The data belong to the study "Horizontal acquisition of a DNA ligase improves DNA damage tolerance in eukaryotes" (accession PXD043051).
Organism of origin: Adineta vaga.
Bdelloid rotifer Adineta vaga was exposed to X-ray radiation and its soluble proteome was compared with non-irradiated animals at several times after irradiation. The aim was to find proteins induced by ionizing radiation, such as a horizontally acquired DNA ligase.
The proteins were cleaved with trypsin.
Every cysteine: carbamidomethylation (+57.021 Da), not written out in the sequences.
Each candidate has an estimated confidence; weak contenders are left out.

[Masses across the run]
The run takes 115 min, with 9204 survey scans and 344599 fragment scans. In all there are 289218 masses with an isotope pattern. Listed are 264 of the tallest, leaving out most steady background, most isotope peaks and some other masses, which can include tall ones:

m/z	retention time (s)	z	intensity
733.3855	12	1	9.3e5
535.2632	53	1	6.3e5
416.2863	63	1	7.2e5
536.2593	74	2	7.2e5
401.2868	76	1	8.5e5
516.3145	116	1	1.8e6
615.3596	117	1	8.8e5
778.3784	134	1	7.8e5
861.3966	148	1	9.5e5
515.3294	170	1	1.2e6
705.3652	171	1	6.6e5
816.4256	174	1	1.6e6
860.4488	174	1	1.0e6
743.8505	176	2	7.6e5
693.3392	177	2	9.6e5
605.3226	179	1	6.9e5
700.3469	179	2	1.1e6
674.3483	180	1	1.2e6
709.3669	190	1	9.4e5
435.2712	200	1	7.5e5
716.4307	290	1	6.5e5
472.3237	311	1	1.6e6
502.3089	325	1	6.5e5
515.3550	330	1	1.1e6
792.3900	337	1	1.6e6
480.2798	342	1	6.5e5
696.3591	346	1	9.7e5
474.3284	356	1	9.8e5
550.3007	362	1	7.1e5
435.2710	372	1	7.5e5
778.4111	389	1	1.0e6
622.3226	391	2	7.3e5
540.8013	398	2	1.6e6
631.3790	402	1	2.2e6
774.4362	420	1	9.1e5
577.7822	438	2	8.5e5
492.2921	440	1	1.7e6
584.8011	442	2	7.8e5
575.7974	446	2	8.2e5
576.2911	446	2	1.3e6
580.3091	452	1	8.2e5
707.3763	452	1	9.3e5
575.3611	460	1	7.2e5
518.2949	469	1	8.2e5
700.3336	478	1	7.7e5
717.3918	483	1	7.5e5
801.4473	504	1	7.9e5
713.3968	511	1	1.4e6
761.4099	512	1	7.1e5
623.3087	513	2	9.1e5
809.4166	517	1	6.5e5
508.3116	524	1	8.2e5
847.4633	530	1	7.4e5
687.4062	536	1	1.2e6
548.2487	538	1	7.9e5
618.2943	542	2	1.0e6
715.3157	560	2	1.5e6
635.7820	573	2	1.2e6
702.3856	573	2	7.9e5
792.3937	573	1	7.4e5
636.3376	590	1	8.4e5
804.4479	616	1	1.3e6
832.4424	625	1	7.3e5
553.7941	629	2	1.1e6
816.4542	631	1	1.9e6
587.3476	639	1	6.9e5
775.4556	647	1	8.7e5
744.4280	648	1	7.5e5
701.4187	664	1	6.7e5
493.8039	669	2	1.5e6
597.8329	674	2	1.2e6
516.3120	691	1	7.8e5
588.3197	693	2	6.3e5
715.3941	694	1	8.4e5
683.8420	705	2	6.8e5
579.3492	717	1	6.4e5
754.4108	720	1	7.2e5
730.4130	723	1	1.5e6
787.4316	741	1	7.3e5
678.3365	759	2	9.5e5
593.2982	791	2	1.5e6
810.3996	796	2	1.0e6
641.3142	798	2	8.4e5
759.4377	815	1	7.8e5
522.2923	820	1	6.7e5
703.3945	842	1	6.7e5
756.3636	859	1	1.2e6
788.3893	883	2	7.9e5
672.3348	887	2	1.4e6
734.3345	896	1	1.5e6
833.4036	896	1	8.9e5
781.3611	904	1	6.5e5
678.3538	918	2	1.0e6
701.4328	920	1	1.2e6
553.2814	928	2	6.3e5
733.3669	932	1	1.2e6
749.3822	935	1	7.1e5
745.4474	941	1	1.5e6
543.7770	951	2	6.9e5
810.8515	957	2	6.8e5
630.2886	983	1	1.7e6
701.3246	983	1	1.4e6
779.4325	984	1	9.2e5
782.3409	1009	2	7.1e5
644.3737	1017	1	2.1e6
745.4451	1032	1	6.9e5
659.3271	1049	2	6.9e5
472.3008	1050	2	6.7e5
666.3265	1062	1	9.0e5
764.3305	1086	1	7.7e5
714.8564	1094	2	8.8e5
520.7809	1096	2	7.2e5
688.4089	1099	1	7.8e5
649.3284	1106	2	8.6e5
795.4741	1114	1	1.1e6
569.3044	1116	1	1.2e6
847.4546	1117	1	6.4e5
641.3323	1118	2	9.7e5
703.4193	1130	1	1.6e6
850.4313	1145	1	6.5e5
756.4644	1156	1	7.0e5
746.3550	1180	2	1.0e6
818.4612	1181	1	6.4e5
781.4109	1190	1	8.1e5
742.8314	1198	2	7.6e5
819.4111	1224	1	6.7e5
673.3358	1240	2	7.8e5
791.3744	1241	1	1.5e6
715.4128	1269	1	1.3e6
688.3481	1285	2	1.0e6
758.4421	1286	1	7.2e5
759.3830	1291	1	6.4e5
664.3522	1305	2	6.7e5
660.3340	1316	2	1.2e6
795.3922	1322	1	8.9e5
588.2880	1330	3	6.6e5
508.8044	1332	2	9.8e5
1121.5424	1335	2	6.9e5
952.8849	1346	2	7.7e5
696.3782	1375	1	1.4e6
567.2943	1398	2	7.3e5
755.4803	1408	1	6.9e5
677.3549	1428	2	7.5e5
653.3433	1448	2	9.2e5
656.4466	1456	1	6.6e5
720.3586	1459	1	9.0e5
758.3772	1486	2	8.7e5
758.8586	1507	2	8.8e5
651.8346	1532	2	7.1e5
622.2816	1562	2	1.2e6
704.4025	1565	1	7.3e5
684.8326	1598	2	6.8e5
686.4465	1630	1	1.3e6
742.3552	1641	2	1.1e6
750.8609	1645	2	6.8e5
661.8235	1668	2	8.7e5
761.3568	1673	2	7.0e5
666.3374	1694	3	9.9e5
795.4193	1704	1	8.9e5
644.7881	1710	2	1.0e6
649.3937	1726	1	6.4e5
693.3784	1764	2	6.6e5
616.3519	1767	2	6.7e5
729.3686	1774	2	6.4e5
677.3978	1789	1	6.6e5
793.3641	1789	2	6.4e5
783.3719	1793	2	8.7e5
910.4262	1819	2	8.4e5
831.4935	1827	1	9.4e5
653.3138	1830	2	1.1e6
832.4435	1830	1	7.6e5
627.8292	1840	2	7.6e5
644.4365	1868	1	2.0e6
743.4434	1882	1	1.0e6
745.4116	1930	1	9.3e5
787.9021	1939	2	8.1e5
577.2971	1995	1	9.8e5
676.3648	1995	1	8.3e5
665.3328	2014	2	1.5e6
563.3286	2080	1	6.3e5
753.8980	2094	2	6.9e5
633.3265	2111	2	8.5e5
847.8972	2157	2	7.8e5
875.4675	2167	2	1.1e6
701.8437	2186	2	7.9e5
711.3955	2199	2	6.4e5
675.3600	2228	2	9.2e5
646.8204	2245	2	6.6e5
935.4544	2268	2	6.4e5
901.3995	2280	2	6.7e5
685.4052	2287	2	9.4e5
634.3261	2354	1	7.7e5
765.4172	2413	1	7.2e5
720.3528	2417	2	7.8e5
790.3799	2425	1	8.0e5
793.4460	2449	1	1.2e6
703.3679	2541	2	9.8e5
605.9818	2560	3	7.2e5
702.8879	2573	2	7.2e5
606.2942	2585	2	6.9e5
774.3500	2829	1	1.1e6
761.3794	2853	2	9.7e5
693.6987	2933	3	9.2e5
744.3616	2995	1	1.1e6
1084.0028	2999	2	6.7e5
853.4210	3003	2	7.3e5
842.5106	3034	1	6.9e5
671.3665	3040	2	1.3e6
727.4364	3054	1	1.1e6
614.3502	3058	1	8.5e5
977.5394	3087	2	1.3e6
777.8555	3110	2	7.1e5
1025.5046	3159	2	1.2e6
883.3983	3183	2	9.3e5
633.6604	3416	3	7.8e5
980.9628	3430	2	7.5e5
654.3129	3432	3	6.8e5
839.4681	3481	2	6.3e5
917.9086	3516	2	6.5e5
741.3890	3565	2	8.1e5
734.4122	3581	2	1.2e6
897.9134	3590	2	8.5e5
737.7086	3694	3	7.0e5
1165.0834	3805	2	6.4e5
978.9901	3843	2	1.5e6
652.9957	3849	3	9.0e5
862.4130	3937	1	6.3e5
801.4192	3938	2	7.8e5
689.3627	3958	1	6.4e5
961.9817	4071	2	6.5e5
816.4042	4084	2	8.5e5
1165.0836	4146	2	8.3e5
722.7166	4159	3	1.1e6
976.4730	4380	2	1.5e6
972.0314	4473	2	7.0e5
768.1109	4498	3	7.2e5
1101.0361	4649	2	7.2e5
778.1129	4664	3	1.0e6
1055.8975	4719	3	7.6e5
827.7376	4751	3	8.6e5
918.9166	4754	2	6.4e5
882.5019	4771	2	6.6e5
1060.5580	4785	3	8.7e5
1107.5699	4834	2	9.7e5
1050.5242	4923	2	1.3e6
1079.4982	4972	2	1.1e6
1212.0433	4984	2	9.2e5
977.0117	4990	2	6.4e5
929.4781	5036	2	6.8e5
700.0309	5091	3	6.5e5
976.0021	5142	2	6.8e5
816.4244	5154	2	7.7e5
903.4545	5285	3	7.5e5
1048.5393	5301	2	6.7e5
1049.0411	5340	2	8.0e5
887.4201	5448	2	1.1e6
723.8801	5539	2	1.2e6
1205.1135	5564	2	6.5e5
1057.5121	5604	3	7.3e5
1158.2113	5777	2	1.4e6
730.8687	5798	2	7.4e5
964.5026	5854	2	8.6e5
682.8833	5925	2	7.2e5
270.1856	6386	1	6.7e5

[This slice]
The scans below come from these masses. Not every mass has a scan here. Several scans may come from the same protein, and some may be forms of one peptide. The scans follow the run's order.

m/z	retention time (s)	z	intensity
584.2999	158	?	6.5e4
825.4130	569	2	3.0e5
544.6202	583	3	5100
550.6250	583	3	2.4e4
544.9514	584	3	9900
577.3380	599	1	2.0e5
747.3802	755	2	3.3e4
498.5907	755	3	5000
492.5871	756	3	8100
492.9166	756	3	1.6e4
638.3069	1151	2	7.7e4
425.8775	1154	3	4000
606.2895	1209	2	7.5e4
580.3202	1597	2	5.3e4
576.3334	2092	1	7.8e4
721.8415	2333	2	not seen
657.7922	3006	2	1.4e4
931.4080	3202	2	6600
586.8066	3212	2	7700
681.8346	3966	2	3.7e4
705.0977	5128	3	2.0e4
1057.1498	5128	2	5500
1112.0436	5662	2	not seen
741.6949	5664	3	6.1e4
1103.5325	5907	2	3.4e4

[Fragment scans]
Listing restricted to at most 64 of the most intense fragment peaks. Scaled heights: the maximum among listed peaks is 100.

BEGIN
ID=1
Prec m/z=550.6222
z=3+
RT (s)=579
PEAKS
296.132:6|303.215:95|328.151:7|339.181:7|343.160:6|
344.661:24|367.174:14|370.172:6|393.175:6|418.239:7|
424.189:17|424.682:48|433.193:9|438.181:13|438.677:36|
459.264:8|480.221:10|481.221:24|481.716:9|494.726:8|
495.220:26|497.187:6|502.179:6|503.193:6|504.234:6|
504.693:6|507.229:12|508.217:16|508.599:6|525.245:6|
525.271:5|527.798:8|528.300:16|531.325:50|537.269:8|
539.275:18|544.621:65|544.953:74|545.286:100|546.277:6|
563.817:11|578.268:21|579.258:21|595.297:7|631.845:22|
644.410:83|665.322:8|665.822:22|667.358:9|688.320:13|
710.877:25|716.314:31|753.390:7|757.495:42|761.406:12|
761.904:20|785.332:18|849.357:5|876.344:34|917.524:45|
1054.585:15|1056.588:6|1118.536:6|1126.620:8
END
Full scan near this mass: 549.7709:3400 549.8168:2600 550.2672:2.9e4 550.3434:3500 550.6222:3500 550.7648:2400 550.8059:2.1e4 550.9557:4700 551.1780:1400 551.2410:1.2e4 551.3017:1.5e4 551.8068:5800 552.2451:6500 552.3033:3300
Peak labels: 303.215 (y2), 418.239 (y3), 531.325 (y4), 644.410 (y5), 757.495 (y6), 917.524 (y7), 459.264 (y7²⁺), 1054.585 (y8), 527.798 (y8²⁺), 631.845 (y10²⁺), 667.358 (y11²⁺), 710.877 (y12²⁺), 761.406 (y13²⁺), 525.245 (b5), 367.174 (b7²⁺), 370.172 (b4-H2O), 507.229 (b5-H2O), 508.217 (b5-NH3), 578.268 (b6-H2O), 579.258 (b6-NH3), 716.314 (b7-NH3), 876.344 (b8-NH3), 438.181 (b8-H2O²⁺), 438.677 (b8-NH3²⁺), 494.726 (b9-H2O²⁺), 495.220 (b9-NH3²⁺), 665.322 (b12-H2O²⁺), 665.822 (b12-NH3²⁺), 544.621 (precursor-H2O³⁺), 544.953 (precursor-NH3³⁺), 545.286 (precursor-NH3³⁺ iso1), 761.904 (y13²⁺ iso1)
Call: QTSAHAHCILLDKR
Confidence: confident, 99%
From: RING-type domain-containing protein (XAT740_LOCUS41950, A0A815VMP8, Adineta ricciae)

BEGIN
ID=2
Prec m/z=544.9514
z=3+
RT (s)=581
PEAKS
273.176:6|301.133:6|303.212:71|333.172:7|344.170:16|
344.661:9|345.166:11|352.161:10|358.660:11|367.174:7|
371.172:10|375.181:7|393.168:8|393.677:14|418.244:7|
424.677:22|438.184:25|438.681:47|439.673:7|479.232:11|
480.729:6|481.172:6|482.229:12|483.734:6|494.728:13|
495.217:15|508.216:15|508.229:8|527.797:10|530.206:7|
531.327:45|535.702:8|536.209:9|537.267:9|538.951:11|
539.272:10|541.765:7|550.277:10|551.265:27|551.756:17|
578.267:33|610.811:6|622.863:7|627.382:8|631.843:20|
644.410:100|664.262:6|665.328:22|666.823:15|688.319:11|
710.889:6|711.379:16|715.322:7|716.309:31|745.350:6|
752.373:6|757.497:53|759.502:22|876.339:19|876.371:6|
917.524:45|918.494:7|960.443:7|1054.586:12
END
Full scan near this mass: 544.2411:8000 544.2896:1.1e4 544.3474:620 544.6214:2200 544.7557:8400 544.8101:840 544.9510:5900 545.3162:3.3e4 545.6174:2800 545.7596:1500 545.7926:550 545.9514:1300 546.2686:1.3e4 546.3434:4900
Against scan 1, this peptide measures about 17.01 Da lighter. The peaks in common include scan 1's y4, y5, y6, y7, y8, y8²⁺, y10²⁺ and y12²⁺. Shifted by that mass, divided by the ion's charge: scan 1's b7²⁺ to 358.660.
Peak labels: 303.212 (y2), 418.244 (y3), 531.327 (y4), 644.410 (y5), 757.497 (y6), 917.524 (y7), 1054.586 (y8), 527.797 (y8²⁺), 631.843 (y10²⁺), 710.889 (y12²⁺), 508.216 (b5), 716.309 (b7), 358.660 (b7²⁺), 876.339 (b8), 438.681 (b8²⁺), 495.217 (b9²⁺), 551.756 (b10²⁺), 627.382 (y5-NH3), 688.319 (a7), 538.951 (precursor-H2O³⁺), 539.272 (precursor-NH3³⁺), 367.174 (int SAHA)
Call: [Gln->pyro-Glu]-QTSAHAHCILLDKR
Confidence: confident, 99%
From: RING-type domain-containing protein (XAT740_LOCUS41950, A0A815VMP8, Adineta ricciae)

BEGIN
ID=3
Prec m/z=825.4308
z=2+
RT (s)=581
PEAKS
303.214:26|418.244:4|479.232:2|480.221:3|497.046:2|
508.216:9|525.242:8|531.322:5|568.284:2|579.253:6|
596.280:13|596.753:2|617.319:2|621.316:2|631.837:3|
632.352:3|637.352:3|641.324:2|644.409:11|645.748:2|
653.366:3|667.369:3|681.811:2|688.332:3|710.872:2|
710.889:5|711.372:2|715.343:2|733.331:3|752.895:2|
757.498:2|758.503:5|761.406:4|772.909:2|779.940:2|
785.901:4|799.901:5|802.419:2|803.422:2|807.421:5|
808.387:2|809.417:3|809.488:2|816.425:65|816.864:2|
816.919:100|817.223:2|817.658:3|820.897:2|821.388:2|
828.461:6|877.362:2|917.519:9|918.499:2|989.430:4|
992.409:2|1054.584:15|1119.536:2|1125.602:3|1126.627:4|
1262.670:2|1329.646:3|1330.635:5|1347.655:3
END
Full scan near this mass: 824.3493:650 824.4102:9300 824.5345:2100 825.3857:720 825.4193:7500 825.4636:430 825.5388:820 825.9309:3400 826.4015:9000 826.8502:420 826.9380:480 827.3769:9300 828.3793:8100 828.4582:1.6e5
The same neutral mass as scan 1, at another charge and at about the same time. The peaks in common include that scan's y5, y6, y7, y8, y10²⁺, y11²⁺, y12²⁺ and y13²⁺.
Peak labels: 303.214 (y2), 418.244 (y3), 531.322 (y4), 644.409 (y5), 757.498 (y6), 917.519 (y7), 1054.584 (y8), 1125.602 (y9), 1262.670 (y10), 631.837 (y10²⁺), 667.369 (y11²⁺), 710.872 (y12²⁺), 761.406 (y13²⁺), 525.242 (b5), 596.280 (b6), 733.331 (b7), 1119.536 (b10), 1347.655 (b12), 752.895 (y13-NH3²⁺), 508.216 (b5-NH3), 579.253 (b6-NH3), 989.430 (b9-NH3), 1329.646 (b12-H2O), 1330.635 (b12-NH3), 568.284 (a6), 816.425 (precursor-H2O²⁺), 816.919 (precursor-NH3²⁺), 711.372 (y12²⁺ iso1)
Call: QTSAHAHCILLDKR
Confidence: confident, 99%
From: RING-type domain-containing protein (XAT740_LOCUS41950, A0A815VMP8, Adineta ricciae)

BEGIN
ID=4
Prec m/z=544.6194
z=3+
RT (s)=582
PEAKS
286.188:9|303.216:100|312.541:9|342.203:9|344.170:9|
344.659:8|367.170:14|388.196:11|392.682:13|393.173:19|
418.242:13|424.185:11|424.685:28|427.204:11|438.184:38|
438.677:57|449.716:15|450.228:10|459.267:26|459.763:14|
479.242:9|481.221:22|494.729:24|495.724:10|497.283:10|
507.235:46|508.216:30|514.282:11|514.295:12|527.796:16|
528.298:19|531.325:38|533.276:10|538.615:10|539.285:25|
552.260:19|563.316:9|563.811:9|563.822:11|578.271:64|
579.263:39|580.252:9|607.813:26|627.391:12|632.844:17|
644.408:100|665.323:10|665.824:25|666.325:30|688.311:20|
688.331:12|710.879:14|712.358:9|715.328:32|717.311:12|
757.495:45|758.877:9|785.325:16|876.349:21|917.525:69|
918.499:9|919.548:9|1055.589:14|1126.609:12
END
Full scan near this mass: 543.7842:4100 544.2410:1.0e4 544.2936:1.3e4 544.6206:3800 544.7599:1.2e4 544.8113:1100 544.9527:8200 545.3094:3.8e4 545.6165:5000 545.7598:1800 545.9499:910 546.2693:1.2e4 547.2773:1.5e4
Compared with scan 1, the neutral mass is about 18.01 Da lighter. Shared peaks include that scan's y3, y4, y5, y6, y7, y7²⁺, y8²⁺ and y12²⁺. Shifted by that mass: scan 1's b5 to 507.235.
Peak labels: 303.216 (y2), 418.242 (y3), 531.325 (y4), 644.408 (y5), 757.495 (y6), 917.525 (y7), 459.267 (y7²⁺), 527.796 (y8²⁺), 563.316 (y9²⁺), 710.879 (y12²⁺), 507.235 (b5), 578.271 (b6), 715.328 (b7), 438.184 (b8²⁺), 494.729 (b9²⁺), 607.813 (b11²⁺), 665.323 (b12²⁺), 286.188 (y2-NH3), 514.295 (y4-NH3), 627.391 (y5-NH3), 538.615 (precursor-H2O³⁺), 342.203 (int LLD), 528.298 (y8²⁺ iso1), 563.822 (y9²⁺ iso1)
Call: QT[Dehydrated]SAHAHCILLDKR
Confidence: fairly confident, 85%
From: RING-type domain-containing protein (XAT740_LOCUS41950, A0A815VMP8, Adineta ricciae)

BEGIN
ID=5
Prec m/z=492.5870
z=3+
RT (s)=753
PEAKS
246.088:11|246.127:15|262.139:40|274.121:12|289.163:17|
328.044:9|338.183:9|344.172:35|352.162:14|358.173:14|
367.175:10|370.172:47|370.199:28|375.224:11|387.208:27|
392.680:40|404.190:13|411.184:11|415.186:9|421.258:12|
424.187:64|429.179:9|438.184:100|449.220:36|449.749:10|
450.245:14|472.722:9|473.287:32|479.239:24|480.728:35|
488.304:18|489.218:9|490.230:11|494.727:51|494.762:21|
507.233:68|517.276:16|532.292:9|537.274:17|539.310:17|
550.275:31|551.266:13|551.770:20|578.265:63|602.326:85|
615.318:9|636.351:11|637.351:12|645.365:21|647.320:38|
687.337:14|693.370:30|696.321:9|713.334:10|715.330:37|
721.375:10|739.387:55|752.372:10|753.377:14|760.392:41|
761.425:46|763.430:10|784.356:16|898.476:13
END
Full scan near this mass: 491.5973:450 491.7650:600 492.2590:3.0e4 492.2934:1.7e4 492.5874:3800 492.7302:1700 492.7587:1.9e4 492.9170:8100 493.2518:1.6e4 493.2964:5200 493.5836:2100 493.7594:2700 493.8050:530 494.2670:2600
Peak labels: 262.139 (y2), 375.224 (y3), 488.304 (y4), 761.425 (y6), 898.476 (y7), 449.749 (y7²⁺), 370.172 (b4), 507.233 (b5), 578.265 (b6), 715.330 (b7), 358.173 (b7²⁺), 438.184 (b8²⁺), 494.727 (b9²⁺), 551.266 (b10²⁺), 352.162 (b4-H2O), 489.218 (b5-H2O), 429.179 (b8-H2O²⁺), 479.239 (a5), 550.275 (a6), 687.337 (a7), 367.175 (int SAHA), 387.208 (int CIL), 411.184 (int HCI)
Call: QT[Dehydrated]SAHAHCILLDK
Confidence: tentative, 50%
Lower-ranked matches: QTS[Dehydrated]AHAHCILLDK, doubtful, 35%
From: RING-type domain-containing protein (XAT740_LOCUS41950, A0A815VMP8, Adineta ricciae)

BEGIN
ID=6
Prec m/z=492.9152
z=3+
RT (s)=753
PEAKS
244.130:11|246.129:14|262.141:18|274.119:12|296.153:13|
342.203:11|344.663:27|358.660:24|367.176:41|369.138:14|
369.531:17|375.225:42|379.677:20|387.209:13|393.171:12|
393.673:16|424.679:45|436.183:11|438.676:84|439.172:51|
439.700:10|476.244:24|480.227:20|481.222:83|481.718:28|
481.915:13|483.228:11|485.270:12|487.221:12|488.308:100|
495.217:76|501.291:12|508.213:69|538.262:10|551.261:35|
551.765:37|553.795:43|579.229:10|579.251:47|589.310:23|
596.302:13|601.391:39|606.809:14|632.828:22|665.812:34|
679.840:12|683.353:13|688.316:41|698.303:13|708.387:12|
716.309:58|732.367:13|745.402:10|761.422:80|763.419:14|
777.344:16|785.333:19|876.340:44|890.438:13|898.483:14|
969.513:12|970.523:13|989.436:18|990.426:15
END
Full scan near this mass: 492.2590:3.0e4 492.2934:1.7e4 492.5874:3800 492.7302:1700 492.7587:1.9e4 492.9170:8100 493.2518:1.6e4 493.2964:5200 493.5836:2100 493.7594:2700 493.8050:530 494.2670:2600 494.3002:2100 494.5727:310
Relative to scan 2, this peptide measures about 156.11 Da lighter. Shared peaks include that scan's b5, b7, b7²⁺, b8, b8²⁺, b9²⁺ and b10²⁺. Moved by the same mass: that scan's y3 to 262.141 (y2 here), y4 to 375.225 (y3 here), y5 to 488.308 (y4 here), y6 to 601.391 (y5 here), y7 to 761.422 (y6 here).
Peak labels: 262.141 (y2), 375.225 (y3), 488.308 (y4), 601.391 (y5), 761.422 (y6), 898.483 (y7), 969.513 (y8), 485.270 (y8²⁺), 553.795 (y9²⁺), 589.310 (y10²⁺), 632.828 (y11²⁺), 683.353 (y12²⁺), 508.213 (b5), 579.251 (b6), 716.309 (b7), 358.660 (b7²⁺), 876.340 (b8), 438.676 (b8²⁺), 989.436 (b9), 495.217 (b9²⁺), 551.765 (b10²⁺), 665.812 (b12²⁺), 244.130 (y2-H2O), 698.303 (b7-H2O), 551.261 (a6), 688.316 (a7), 342.203 (int LLD), 367.176 (int SAHA), 387.209 (int CIL), 970.523 (y8 iso1)
Call: [Gln->pyro-Glu]-QTSAHAHCILLDK
Confidence: confident, 99%
From: RING-type domain-containing protein (XAT740_LOCUS41950, A0A815VMP8, Adineta ricciae)

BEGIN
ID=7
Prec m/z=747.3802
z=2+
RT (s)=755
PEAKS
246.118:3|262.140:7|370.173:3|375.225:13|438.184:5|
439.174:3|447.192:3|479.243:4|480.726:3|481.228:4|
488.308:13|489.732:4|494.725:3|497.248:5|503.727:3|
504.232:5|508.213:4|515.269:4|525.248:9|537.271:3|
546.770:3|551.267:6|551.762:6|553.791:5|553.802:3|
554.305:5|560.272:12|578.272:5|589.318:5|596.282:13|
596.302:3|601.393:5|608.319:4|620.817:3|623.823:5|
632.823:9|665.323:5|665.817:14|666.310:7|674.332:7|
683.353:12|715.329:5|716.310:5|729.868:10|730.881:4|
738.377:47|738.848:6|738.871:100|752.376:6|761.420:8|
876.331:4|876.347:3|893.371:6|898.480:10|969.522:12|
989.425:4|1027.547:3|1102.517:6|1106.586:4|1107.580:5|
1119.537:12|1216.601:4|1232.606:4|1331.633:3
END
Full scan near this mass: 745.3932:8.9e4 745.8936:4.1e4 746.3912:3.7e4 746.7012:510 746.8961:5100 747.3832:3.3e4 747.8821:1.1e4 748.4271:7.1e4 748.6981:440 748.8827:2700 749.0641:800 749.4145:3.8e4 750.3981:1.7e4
Relative to scan 6, this peptide measures about 17.02 Da heavier. Shared peaks include that scan's y5, y6, y7, y8, y9²⁺, y10²⁺, y11²⁺ and y12²⁺. Moved by the same mass, divided by the ion's charge: scan 6's b5 to 525.248, b6 to 596.282, b8 to 893.371, b8²⁺ to 447.192, b9²⁺ to 503.727.
Peak labels: 262.140 (y2), 375.225 (y3), 488.308 (y4), 601.393 (y5), 761.420 (y6), 898.480 (y7), 969.522 (y8), 1106.586 (y9), 553.791 (y9²⁺), 589.318 (y10²⁺), 632.823 (y11²⁺), 683.353 (y12²⁺), 525.248 (b5), 596.282 (b6), 893.371 (b8), 447.192 (b8²⁺), 503.727 (b9²⁺), 1119.537 (b10), 560.272 (b10²⁺), 1232.606 (b11), 674.332 (b12²⁺), 623.823 (y11-H2O²⁺), 370.173 (b4-H2O), 508.213 (b5-NH3), 578.272 (b6-H2O), 715.329 (b7-H2O), 716.310 (b7-NH3), 876.347 (b8-NH3), 438.184 (b8-H2O²⁺), 989.425 (b9-NH3), 494.725 (b9-H2O²⁺), 1102.517 (b10-NH3), 551.267 (b10-H2O²⁺), 551.762 (b10-NH3²⁺), 665.323 (b12-H2O²⁺), 665.817 (b12-NH3²⁺), 497.248 (a5), 738.377 (precursor-H2O²⁺), 738.871 (precursor-NH3²⁺), 1107.580 (y9 iso1)
Call: QTSAHAHCILLDK
Confidence: confident, 99%
From: RING-type domain-containing protein (XAT740_LOCUS41950, A0A815VMP8, Adineta ricciae)

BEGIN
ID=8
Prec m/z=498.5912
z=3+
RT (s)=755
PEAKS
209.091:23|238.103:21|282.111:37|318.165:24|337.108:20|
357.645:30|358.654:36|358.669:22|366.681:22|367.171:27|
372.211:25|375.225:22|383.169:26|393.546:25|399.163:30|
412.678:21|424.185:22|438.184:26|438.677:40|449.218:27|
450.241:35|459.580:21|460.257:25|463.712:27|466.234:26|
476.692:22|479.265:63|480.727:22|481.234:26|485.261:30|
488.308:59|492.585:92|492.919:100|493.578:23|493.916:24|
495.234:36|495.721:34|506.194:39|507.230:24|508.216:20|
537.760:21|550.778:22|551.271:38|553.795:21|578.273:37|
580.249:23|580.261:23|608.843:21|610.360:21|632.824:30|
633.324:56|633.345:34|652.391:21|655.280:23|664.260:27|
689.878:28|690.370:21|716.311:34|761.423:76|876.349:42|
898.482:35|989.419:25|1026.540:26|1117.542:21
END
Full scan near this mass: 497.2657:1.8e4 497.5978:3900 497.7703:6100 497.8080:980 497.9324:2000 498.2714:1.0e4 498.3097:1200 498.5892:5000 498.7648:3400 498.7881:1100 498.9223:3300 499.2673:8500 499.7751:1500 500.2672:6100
Same neutral mass as scan 7, in a different charge state and at about the same time. Shared peaks include that scan's y3, y4, y6, y7, y9²⁺ and y11²⁺.
Peak labels: 375.225 (y3), 488.308 (y4), 761.423 (y6), 898.482 (y7), 485.261 (y8²⁺), 553.795 (y9²⁺), 632.824 (y11²⁺), 367.171 (b7²⁺), 372.211 (y6-H2O²⁺), 507.230 (b5-H2O), 508.216 (b5-NH3), 578.273 (b6-H2O), 716.311 (b7-NH3), 358.654 (b7-NH3²⁺), 876.349 (b8-NH3), 438.184 (b8-H2O²⁺), 438.677 (b8-NH3²⁺), 989.419 (b9-NH3), 551.271 (b10-H2O²⁺), 492.585 (precursor-H2O³⁺), 492.919 (precursor-NH3³⁺), 506.194 (int HAHC)
Call: QTSAHAHCILLDK
Confidence: confident, 99%
From: RING-type domain-containing protein (XAT740_LOCUS41950, A0A815VMP8, Adineta ricciae)

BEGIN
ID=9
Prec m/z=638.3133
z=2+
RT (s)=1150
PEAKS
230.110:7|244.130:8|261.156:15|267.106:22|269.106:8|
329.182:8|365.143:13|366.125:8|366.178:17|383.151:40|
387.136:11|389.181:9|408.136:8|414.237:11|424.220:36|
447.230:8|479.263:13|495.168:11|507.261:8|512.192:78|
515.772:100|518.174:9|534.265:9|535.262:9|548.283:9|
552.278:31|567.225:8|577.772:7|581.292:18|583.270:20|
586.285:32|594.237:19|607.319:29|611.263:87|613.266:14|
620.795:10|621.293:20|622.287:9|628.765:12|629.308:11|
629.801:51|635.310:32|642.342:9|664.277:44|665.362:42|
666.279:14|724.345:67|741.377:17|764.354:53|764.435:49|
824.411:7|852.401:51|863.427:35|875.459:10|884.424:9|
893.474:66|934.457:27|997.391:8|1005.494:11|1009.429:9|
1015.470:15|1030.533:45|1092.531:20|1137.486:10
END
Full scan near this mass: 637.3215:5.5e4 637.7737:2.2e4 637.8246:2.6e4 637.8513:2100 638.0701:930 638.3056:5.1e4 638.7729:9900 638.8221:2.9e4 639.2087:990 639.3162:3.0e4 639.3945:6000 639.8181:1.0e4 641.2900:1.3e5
Peak labels: 261.156 (y2), 424.220 (y3), 552.278 (y4), 665.362 (y5), 764.435 (y6), 893.474 (y7), 1030.533 (y8), 515.772 (y8²⁺), 581.292 (y9²⁺), 383.151 (b3), 512.192 (b4), 611.263 (b5), 724.345 (b6), 852.401 (b7), 1015.470 (b8), 244.130 (y2-NH3), 534.265 (y4-H2O), 875.459 (y7-H2O), 507.261 (y8-NH3²⁺), 365.143 (b3-H2O), 366.125 (b3-NH3), 495.168 (b4-NH3), 594.237 (b5-NH3), 583.270 (a5), 824.411 (a7), 629.308 (precursor-H2O²⁺), 629.801 (precursor-NH3²⁺), 269.106 (int MH), 366.178 (int HEV), 479.263 (int HEVL)
Call: NMHEVLQYNK
Confidence: confident, 99%
From: Ubiquitin carboxyl-terminal hydrolase (EDS130_LOCUS7175, A0A815RV18, Adineta ricciae)

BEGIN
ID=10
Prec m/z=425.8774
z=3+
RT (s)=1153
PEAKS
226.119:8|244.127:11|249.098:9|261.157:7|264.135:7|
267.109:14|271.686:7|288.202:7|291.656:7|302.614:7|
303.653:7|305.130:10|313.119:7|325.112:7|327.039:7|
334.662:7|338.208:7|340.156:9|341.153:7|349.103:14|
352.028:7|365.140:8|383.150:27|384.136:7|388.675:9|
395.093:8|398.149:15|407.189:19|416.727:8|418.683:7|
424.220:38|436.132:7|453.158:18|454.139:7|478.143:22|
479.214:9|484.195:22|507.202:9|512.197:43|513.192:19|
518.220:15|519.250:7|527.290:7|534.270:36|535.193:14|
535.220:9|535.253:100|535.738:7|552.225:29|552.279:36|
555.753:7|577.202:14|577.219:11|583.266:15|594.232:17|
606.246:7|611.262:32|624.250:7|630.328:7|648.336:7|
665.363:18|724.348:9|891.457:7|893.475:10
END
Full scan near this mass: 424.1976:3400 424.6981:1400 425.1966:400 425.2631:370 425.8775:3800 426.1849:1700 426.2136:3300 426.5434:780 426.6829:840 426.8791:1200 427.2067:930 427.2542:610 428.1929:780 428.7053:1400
The same neutral mass as scan 9, at another charge and at about the same time. Shared peaks include that scan's b4, b5, b6, y2, y3, y4, y5 and y7.
Peak labels: 261.157 (y2), 424.220 (y3), 552.279 (y4), 665.363 (y5), 893.475 (y7), 383.150 (b3), 512.197 (b4), 611.262 (b5), 724.348 (b6), 244.127 (y2-NH3), 407.189 (y3-NH3), 534.270 (y4-H2O), 535.253 (y4-NH3), 648.336 (y5-NH3), 365.140 (b3-H2O), 594.232 (b5-NH3), 484.195 (a4), 583.266 (a5), 249.098 (int HE-H2O), 267.109 (int HE), 398.149 (int MHE)
Call: NMHEVLQYNK
Confidence: confident, 99%
From: Ubiquitin carboxyl-terminal hydrolase (EDS130_LOCUS7175, A0A815RV18, Adineta ricciae)

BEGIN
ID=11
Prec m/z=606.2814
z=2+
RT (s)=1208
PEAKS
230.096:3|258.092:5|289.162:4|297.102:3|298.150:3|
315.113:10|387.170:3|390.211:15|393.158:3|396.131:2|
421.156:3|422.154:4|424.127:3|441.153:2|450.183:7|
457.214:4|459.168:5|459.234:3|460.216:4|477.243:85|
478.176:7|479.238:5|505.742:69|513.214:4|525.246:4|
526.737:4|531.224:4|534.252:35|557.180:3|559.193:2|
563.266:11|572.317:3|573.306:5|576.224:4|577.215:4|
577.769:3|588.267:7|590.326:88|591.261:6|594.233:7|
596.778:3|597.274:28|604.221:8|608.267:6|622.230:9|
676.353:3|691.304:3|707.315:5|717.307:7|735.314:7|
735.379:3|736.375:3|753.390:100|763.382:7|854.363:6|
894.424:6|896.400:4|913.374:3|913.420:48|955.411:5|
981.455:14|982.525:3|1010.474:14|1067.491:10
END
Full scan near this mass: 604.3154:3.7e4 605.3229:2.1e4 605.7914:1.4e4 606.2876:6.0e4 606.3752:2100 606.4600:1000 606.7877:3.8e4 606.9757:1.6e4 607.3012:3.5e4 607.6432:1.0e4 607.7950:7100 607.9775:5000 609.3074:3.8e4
Peak labels: 289.162 (y2), 390.211 (y3), 477.243 (y4), 590.326 (y5), 753.390 (y6), 913.420 (y7), 457.214 (y7²⁺), 1010.474 (y8), 505.742 (y8²⁺), 1067.491 (y9), 534.252 (y9²⁺), 577.769 (y10²⁺), 459.168 (b5), 622.230 (b6), 735.314 (b7), 459.234 (y4-H2O), 460.216 (y4-NH3), 572.317 (y5-H2O), 573.306 (y5-NH3), 735.379 (y6-H2O), 896.400 (y7-NH3), 525.246 (y9-H2O²⁺), 441.153 (b5-H2O), 604.221 (b6-H2O), 717.307 (b7-H2O), 594.233 (a6), 707.315 (a7), 597.274 (precursor-H2O²⁺), 230.096 (int PC-CO), 258.092 (int PC), 315.113 (int GPC), 421.156 (int PCY), 478.176 (int GPCY)
Call: GSGPCYLSTNR
Confidence: confident, 99%
From: RING-type domain-containing protein (XAT740_LOCUS41950, A0A815VMP8, Adineta ricciae)

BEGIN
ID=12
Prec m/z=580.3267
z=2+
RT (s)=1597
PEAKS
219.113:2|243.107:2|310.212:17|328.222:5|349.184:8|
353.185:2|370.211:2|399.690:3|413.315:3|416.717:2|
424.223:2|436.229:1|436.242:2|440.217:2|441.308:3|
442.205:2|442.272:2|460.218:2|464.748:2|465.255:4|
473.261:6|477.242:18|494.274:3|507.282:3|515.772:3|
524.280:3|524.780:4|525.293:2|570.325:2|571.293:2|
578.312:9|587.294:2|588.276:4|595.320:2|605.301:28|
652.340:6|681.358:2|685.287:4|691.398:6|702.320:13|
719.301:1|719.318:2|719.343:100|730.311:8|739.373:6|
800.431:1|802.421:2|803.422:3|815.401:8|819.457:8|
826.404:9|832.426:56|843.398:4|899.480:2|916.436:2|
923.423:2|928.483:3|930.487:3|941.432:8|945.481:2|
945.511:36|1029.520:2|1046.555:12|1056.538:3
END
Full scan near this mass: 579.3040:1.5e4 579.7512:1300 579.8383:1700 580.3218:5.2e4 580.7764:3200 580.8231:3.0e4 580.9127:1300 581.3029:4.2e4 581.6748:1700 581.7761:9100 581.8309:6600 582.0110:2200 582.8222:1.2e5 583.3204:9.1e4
Peak labels: 349.184 (y3), 477.242 (y4), 605.301 (y5), 719.343 (y6), 832.426 (y7), 416.717 (y7²⁺), 945.511 (y8), 473.261 (y8²⁺), 1046.555 (y9), 328.222 (b3), 441.308 (b4), 460.218 (y4-NH3), 587.294 (y5-H2O), 588.276 (y5-NH3), 702.320 (y6-NH3), 815.401 (y7-NH3), 928.483 (y8-NH3), 464.748 (y8-NH3²⁺), 310.212 (b3-H2O), 413.315 (a4), 243.107 (int NQ)
Call: LTLINQQSSR
Confidence: confident, 99%
From: RING-type domain-containing protein (XAT740_LOCUS41950, A0A815VMP8, Adineta ricciae)

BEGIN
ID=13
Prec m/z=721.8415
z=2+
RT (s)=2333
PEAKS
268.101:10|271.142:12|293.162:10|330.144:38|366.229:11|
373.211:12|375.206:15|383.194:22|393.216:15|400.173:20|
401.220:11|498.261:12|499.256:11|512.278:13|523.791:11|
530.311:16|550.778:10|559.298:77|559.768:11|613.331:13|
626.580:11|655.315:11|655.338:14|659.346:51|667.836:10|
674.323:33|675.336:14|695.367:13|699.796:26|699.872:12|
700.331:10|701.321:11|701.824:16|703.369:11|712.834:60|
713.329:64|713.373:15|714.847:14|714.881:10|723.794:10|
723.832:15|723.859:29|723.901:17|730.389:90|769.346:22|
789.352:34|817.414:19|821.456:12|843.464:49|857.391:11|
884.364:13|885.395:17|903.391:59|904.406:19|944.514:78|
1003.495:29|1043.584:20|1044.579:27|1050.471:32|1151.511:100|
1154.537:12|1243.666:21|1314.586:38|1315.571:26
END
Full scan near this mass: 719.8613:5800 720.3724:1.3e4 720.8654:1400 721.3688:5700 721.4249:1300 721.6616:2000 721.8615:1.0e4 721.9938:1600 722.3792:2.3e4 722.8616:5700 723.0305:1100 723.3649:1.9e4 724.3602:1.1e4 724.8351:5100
Peak labels: 559.298 (y4), 674.323 (y5), 789.352 (y6), 903.391 (y7), 1050.471 (y8), 1151.511 (y9), 1314.586 (y10), 393.216 (b3), 769.346 (b6), 884.364 (b7), 885.395 (y7-H2O), 375.206 (b3-H2O), 712.834 (precursor-H2O²⁺), 713.329 (precursor-NH3²⁺)
Call: KYTFNDDWTPR
Confidence: confident, 99%
From: Ubiquitin carboxyl-terminal hydrolase (EDS130_LOCUS7175, A0A815RV18, Adineta ricciae)

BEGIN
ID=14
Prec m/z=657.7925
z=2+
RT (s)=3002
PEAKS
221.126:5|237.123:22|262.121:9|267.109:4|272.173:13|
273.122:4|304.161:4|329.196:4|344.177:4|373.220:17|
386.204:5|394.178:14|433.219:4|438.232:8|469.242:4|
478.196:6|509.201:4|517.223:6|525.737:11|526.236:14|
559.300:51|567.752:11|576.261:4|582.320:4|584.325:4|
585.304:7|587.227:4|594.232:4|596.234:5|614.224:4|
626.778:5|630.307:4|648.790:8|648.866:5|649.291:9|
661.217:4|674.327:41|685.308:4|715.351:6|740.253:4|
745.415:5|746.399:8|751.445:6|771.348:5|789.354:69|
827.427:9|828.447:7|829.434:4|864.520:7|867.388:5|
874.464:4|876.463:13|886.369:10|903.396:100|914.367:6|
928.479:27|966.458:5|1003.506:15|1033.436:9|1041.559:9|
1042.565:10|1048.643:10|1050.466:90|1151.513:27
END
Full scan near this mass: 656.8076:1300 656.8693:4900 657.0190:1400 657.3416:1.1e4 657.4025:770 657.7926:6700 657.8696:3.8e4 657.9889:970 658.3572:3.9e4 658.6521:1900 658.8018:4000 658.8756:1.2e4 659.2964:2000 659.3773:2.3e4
Against scan 13, this peptide measures about 128.10 Da lighter. The peaks in common include scan 13's y4, y5, y6, y7, y8 and y9.
Peak labels: 272.173 (y2), 373.220 (y3), 559.300 (y4), 674.327 (y5), 789.354 (y6), 903.396 (y7), 1050.466 (y8), 525.737 (y8²⁺), 1151.513 (y9), 576.261 (y9²⁺), 771.348 (y6-H2O), 886.369 (y7-NH3), 1033.436 (y8-NH3), 517.223 (y8-NH3²⁺), 567.752 (y9-NH3²⁺), 394.178 (b3-H2O), 509.201 (b4-NH3), 237.123 (a2), 648.790 (precursor-H2O²⁺), 262.121 (int FN), 478.196 (int TFND), 526.236 (y8²⁺ iso1), 649.291 (precursor-H2O²⁺ iso1)
Call: YTFNDDWTPR
Confidence: confident, 99%
From: Ubiquitin carboxyl-terminal hydrolase (EDS130_LOCUS7175, A0A815RV18, Adineta ricciae)

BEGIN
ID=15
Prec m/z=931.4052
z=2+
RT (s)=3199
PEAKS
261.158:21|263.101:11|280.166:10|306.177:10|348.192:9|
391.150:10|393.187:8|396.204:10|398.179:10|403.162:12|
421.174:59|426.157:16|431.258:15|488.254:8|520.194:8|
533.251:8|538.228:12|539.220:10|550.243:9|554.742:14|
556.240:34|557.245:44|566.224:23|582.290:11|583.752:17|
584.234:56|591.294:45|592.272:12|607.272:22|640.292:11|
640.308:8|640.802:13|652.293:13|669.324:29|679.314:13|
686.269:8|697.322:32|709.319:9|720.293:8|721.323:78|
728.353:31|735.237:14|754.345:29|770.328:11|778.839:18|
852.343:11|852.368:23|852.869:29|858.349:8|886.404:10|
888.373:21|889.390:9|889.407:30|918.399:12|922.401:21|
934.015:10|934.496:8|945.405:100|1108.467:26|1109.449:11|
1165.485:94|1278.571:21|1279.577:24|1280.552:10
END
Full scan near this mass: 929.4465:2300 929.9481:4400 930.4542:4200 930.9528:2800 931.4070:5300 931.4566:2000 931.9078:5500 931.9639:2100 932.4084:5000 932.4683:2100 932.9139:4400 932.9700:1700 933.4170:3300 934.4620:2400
Peak labels: 261.158 (y3), 431.258 (y5), 591.294 (y6), 728.353 (y7), 888.373 (y8), 945.405 (y9), 1108.467 (y10), 554.742 (y10²⁺), 1165.485 (y11), 1278.571 (y12), 721.323 (y13²⁺), 778.839 (y14²⁺), 852.368 (y15²⁺), 421.174 (b4), 584.234 (b5), 697.322 (b6), 754.345 (b7), 858.349 (b16²⁺), 770.328 (y14-NH3²⁺), 403.162 (b4-H2O), 566.224 (b5-H2O), 679.314 (b6-H2O), 556.240 (a5), 669.324 (a6), 922.401 (precursor-H2O²⁺), 263.101 (int FD), 852.869 (y15²⁺ iso1), 1279.577 (y12 iso1)
Call: SAFDYLGYGCHCGLGGK
Confidence: confident, 99%
From: Phospholipase A2 (BJG266_LOCUS2008, A0A813TNN1, Adineta steineri)

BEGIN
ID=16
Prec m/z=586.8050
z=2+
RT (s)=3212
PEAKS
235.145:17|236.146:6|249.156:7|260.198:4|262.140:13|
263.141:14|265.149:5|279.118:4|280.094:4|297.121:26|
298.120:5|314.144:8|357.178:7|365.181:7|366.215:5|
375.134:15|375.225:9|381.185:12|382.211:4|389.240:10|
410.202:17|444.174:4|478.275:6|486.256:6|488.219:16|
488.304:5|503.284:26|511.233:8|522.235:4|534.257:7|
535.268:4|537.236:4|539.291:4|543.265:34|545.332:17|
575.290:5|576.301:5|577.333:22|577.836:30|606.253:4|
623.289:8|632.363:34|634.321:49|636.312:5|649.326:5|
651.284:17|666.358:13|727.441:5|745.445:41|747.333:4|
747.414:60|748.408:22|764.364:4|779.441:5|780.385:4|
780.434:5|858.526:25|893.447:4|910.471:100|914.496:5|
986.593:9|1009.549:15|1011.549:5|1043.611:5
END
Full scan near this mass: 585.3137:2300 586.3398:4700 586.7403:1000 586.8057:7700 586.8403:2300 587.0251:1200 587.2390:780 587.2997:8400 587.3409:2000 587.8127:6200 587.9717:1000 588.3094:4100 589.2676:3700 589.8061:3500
Peak labels: 260.198 (y2), 389.240 (y3), 503.284 (y4), 634.321 (y5), 747.414 (y6), 910.471 (y7), 1009.549 (y8), 263.141 (b2), 539.291 (b4), 486.256 (y4-NH3), 893.447 (y7-NH3), 235.145 (a2), 357.178 (int NEL), 375.134 (int MNE), 488.219 (int LMNE), 236.146 (a2 iso1)
Call: YVYLMNELK
Confidence: confident, 99%
From: RING-type domain-containing protein (XAT740_LOCUS41950, A0A815VMP8, Adineta ricciae)

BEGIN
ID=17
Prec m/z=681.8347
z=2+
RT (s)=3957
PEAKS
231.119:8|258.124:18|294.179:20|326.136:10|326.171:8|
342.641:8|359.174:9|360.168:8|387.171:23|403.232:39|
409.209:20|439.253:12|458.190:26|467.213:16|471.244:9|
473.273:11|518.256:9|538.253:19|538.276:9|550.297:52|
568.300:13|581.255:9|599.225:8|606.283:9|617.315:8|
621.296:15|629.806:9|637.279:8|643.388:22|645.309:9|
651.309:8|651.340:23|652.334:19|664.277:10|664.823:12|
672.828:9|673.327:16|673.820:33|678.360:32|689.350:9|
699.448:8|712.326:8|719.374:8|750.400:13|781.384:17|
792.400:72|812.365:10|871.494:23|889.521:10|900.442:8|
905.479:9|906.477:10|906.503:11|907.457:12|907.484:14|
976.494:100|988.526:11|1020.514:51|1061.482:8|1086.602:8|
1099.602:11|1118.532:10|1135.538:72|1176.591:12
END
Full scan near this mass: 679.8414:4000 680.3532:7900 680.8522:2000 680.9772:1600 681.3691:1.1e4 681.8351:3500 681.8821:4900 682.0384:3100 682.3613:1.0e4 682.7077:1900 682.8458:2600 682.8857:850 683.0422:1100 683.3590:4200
Peak labels: no ion series assigned
Call: unassigned

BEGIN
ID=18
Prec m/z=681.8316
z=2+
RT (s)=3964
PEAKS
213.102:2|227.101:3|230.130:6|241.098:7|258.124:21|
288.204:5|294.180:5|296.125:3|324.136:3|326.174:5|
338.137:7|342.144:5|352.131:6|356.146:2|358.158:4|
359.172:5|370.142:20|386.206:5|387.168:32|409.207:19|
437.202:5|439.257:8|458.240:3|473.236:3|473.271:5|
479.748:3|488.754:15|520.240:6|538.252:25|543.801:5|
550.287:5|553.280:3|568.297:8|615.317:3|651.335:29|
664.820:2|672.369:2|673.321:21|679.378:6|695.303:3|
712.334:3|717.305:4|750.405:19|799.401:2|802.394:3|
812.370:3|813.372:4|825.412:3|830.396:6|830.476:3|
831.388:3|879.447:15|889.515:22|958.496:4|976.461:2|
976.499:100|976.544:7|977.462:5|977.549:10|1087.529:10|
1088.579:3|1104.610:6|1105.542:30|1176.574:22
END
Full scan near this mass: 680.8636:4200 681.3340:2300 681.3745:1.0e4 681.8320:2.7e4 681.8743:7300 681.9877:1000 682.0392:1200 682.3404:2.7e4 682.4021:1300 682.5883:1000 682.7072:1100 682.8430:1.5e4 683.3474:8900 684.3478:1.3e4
Peak labels: no ion series assigned
Call: unassigned

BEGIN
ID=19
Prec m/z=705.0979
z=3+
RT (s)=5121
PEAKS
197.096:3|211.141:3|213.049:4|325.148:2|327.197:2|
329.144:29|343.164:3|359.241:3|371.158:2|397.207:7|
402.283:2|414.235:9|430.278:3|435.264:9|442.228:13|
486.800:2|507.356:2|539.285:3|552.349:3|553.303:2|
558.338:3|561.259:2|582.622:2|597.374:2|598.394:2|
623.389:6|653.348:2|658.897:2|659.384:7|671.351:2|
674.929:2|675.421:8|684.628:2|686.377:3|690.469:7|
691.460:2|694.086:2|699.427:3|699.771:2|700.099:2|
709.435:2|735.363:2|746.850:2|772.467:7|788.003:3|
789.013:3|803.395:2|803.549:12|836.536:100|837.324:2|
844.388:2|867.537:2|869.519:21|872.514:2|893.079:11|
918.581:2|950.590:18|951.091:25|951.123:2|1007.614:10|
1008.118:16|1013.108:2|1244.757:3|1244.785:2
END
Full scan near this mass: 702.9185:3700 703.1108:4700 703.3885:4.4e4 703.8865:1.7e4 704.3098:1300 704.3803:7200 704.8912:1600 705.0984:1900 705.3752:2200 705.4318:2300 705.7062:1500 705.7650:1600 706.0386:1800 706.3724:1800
Peak labels: 359.241 (y3), 430.278 (y4), 558.338 (y5), 659.384 (y6), 772.467 (y7), 869.519 (y8), 435.264 (y8²⁺), 674.929 (y12²⁺), 343.164 (b3), 553.303 (b5), 1244.785 (b11), 325.148 (b3-H2O), 699.427 (precursor-NH3³⁺)
Call: INDLPIVRPIIPLTQAVAR[Methyl]
Confidence: fairly confident, 85%
From: Ubiquitin carboxyl-terminal hydrolase (EDS130_LOCUS7175, A0A815RV18, Adineta ricciae)

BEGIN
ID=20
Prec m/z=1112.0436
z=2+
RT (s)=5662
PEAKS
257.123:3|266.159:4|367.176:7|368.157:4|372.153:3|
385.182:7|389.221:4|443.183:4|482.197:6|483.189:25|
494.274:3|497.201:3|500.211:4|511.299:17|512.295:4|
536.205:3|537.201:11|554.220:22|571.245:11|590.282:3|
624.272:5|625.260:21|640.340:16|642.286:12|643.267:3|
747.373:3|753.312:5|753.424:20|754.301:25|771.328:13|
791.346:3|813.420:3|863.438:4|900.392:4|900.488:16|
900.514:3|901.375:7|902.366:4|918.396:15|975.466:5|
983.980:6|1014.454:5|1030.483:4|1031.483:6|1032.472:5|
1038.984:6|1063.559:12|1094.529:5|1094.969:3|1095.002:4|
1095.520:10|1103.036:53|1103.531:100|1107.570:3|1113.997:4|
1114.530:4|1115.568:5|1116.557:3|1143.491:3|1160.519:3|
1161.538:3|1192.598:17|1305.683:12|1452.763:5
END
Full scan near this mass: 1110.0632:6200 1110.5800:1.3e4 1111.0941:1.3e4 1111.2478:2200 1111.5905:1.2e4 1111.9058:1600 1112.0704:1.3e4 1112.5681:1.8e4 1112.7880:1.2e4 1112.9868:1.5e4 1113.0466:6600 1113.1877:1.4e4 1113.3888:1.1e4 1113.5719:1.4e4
Peak labels: 511.299 (y4), 640.340 (y5), 753.424 (y6), 900.488 (y7), 1063.559 (y8), 1192.598 (y9), 1305.683 (y10), 1452.763 (y11), 983.980 (y16²⁺), 257.123 (b2), 385.182 (b3), 500.211 (b4), 571.245 (b5), 642.286 (b6), 771.328 (b7), 918.396 (b8), 1031.483 (b9), 1160.519 (b10), 1038.984 (b17²⁺), 266.159 (y2-H2O), 494.274 (y4-NH3), 975.466 (y16-NH3²⁺), 367.176 (b3-H2O), 368.157 (b3-NH3), 482.197 (b4-H2O), 483.189 (b4-NH3), 554.220 (b5-NH3), 624.272 (b6-H2O), 625.260 (b6-NH3), 753.312 (b7-H2O), 754.301 (b7-NH3), 900.392 (b8-H2O), 901.375 (b8-NH3), 1014.454 (b9-NH3), 1143.491 (b10-NH3), 1030.483 (b17-NH3²⁺), 1103.036 (precursor-H2O²⁺), 1103.531 (precursor-NH3²⁺), 372.153 (int QQD)
Call: QQQDAAEFIEYFLEQVHK
Confidence: confident, 99%
From: Ubiquitin carboxyl-terminal hydrolase (EDS130_LOCUS7175, A0A815RV18, Adineta ricciae)

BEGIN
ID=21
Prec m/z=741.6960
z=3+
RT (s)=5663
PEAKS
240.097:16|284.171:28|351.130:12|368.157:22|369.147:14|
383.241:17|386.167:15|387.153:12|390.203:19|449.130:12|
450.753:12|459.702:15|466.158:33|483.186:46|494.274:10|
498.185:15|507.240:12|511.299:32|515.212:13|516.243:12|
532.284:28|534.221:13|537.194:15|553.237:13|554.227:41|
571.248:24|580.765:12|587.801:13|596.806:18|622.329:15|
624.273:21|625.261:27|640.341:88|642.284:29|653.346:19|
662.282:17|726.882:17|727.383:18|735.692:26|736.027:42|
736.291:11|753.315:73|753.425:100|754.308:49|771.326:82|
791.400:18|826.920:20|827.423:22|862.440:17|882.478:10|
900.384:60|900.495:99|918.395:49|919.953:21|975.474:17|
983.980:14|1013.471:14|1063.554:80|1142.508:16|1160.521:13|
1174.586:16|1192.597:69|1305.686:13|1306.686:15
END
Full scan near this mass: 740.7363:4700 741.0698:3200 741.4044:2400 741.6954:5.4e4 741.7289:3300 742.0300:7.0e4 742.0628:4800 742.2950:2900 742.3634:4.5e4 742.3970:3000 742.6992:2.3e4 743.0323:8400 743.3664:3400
Same neutral mass as scan 20, at another charge and at about the same time. The peaks in common include that scan's y4, y5, y6, y7, y8, y9, y10 and y16²⁺.
Peak labels: 284.171 (y2), 383.241 (y3), 511.299 (y4), 640.341 (y5), 753.425 (y6), 900.495 (y7), 450.753 (y7²⁺), 1063.554 (y8), 532.284 (y8²⁺), 1192.597 (y9), 596.806 (y9²⁺), 1305.686 (y10), 653.346 (y10²⁺), 726.882 (y11²⁺), 791.400 (y12²⁺), 826.920 (y13²⁺), 862.440 (y14²⁺), 919.953 (y15²⁺), 983.980 (y16²⁺), 571.248 (b5), 642.284 (b6), 771.326 (b7), 918.395 (b8), 1160.521 (b10), 494.274 (y4-NH3), 622.329 (y5-H2O), 882.478 (y7-H2O), 1174.586 (y9-H2O), 587.801 (y9-H2O²⁺), 975.474 (y16-NH3²⁺), 240.097 (b2-NH3), 368.157 (b3-NH3), 483.186 (b4-NH3), 553.237 (b5-H2O), 554.227 (b5-NH3), 624.273 (b6-H2O), 625.261 (b6-NH3), 753.315 (b7-H2O), 754.308 (b7-NH3), 900.384 (b8-H2O), 1013.471 (b9-H2O), 1142.508 (b10-H2O), 735.692 (precursor-H2O³⁺), 736.027 (precursor-NH3³⁺), 386.167 (int QDAA), 387.153 (int DAAE), 390.203 (int EFI), 727.383 (y11²⁺ iso1), 827.423 (y13²⁺ iso1), 1306.686 (y10 iso1)
Call: QQQDAAEFIEYFLEQVHK
Confidence: confident, 99%
From: Ubiquitin carboxyl-terminal hydrolase (EDS130_LOCUS7175, A0A815RV18, Adineta ricciae)

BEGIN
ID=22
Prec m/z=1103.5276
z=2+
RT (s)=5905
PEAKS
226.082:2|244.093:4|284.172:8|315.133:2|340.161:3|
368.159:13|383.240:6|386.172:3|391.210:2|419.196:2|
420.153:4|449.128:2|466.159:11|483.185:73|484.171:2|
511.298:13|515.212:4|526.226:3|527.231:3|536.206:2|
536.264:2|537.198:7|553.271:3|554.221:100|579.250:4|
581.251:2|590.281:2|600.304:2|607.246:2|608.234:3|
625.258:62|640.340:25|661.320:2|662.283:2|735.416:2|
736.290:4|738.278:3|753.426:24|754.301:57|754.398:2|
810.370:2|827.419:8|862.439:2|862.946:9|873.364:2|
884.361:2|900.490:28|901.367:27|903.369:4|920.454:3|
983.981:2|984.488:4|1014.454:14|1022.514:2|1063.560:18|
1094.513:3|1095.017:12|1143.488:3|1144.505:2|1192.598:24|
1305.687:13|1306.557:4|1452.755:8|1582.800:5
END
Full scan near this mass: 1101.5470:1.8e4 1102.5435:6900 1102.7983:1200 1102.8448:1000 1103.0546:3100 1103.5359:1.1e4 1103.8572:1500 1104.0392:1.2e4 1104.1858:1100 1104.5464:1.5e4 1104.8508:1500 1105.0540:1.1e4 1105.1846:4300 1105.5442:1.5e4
Against scan 21, the neutral mass is about 17.03 Da lighter. The peaks in common include that scan's y5, y6, y7, y8, y9, y10, y14²⁺ and y16²⁺. Moved by the same mass: that scan's b5 to 554.221, b6 to 625.258, b7 to 754.301, b8 to 901.367, b10 to 1143.488.
Peak labels: 284.172 (y2), 383.240 (y3), 511.298 (y4), 640.340 (y5), 753.426 (y6), 900.490 (y7), 1063.560 (y8), 1192.598 (y9), 1305.687 (y10), 1452.755 (y11), 862.439 (y14²⁺), 983.981 (y16²⁺), 368.159 (b3), 483.185 (b4), 554.221 (b5), 625.258 (b6), 754.301 (b7), 901.367 (b8), 1014.454 (b9), 1143.488 (b10), 1306.557 (b11), 735.416 (y6-H2O), 466.159 (b4-NH3), 536.206 (b5-H2O), 537.198 (b5-NH3), 607.246 (b6-H2O), 608.234 (b6-NH3), 736.290 (b7-H2O), 340.161 (a3), 526.226 (a5), 1094.513 (precursor-H2O²⁺), 1095.017 (precursor-NH3²⁺), 244.093 (int QD), 984.488 (y16²⁺ iso1)
Call: [Gln->pyro-Glu]-QQQDAAEFIEYFLEQVHK
Confidence: confident, 99%
From: Ubiquitin carboxyl-terminal hydrolase (EDS130_LOCUS7175, A0A815RV18, Adineta ricciae)

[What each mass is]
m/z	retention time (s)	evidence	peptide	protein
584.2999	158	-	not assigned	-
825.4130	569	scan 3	QTSAHAHCILLDKR	RING-type domain-containing protein (A0A815VMP8)
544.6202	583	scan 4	QT[Dehydrated]SAHAHCILLDKR	RING-type domain-containing protein (A0A815VMP8)
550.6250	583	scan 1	QTSAHAHCILLDKR	RING-type domain-containing protein (A0A815VMP8)
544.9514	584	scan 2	[Gln->pyro-Glu]-QTSAHAHCILLDKR	RING-type domain-containing protein (A0A815VMP8)
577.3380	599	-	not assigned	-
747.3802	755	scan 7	QTSAHAHCILLDK	RING-type domain-containing protein (A0A815VMP8)
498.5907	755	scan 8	QTSAHAHCILLDK	RING-type domain-containing protein (A0A815VMP8)
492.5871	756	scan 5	QT[Dehydrated]SAHAHCILLDK (site uncertain)	RING-type domain-containing protein (A0A815VMP8)
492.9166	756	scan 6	[Gln->pyro-Glu]-QTSAHAHCILLDK	RING-type domain-containing protein (A0A815VMP8)
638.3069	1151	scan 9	NMHEVLQYNK	Ubiquitin carboxyl-terminal hydrolase (A0A815RV18)
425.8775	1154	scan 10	NMHEVLQYNK	Ubiquitin carboxyl-terminal hydrolase (A0A815RV18)
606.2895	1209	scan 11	GSGPCYLSTNR	RING-type domain-containing protein (A0A815VMP8)
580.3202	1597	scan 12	LTLINQQSSR	RING-type domain-containing protein (A0A815VMP8)
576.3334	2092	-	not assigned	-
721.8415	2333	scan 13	KYTFNDDWTPR	Ubiquitin carboxyl-terminal hydrolase (A0A815RV18)
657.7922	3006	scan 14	YTFNDDWTPR	Ubiquitin carboxyl-terminal hydrolase (A0A815RV18)
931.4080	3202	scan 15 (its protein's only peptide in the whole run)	SAFDYLGYGCHCGLGGK	Phospholipase A2 (A0A813TNN1) (rests on one peptide)
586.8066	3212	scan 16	YVYLMNELK	RING-type domain-containing protein (A0A815VMP8)
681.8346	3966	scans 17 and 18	not assigned	-
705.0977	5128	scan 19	INDLPIVRPIIPLTQAVAR[Methyl]	Ubiquitin carboxyl-terminal hydrolase (A0A815RV18)
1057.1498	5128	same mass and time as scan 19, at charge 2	INDLPIVRPIIPLTQAVAR[Methyl]	Ubiquitin carboxyl-terminal hydrolase (A0A815RV18)
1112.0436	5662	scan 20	QQQDAAEFIEYFLEQVHK	Ubiquitin carboxyl-terminal hydrolase (A0A815RV18)
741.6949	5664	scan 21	QQQDAAEFIEYFLEQVHK	Ubiquitin carboxyl-terminal hydrolase (A0A815RV18)
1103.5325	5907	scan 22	[Gln->pyro-Glu]-QQQDAAEFIEYFLEQVHK	Ubiquitin carboxyl-terminal hydrolase (A0A815RV18)

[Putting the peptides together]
- Scans 1, 2, 3, 4, 5, 6, 7, 8, 11, 12 and 16: 5 peptides of RING-type domain-containing protein (XAT740_LOCUS41950, A0A815VMP8, Adineta ricciae). These scans cover residues 274-294, 340-353 and 405-413 of its 546 residues.
- Scans 9, 10, 13, 14, 19, 20, 21 and 22: 5 peptides of Ubiquitin carboxyl-terminal hydrolase (EDS130_LOCUS7175, A0A815RV18, Adineta ricciae). These scans cover residues 415-432, 487-496, 508-526 and 566-576 of its 817 residues.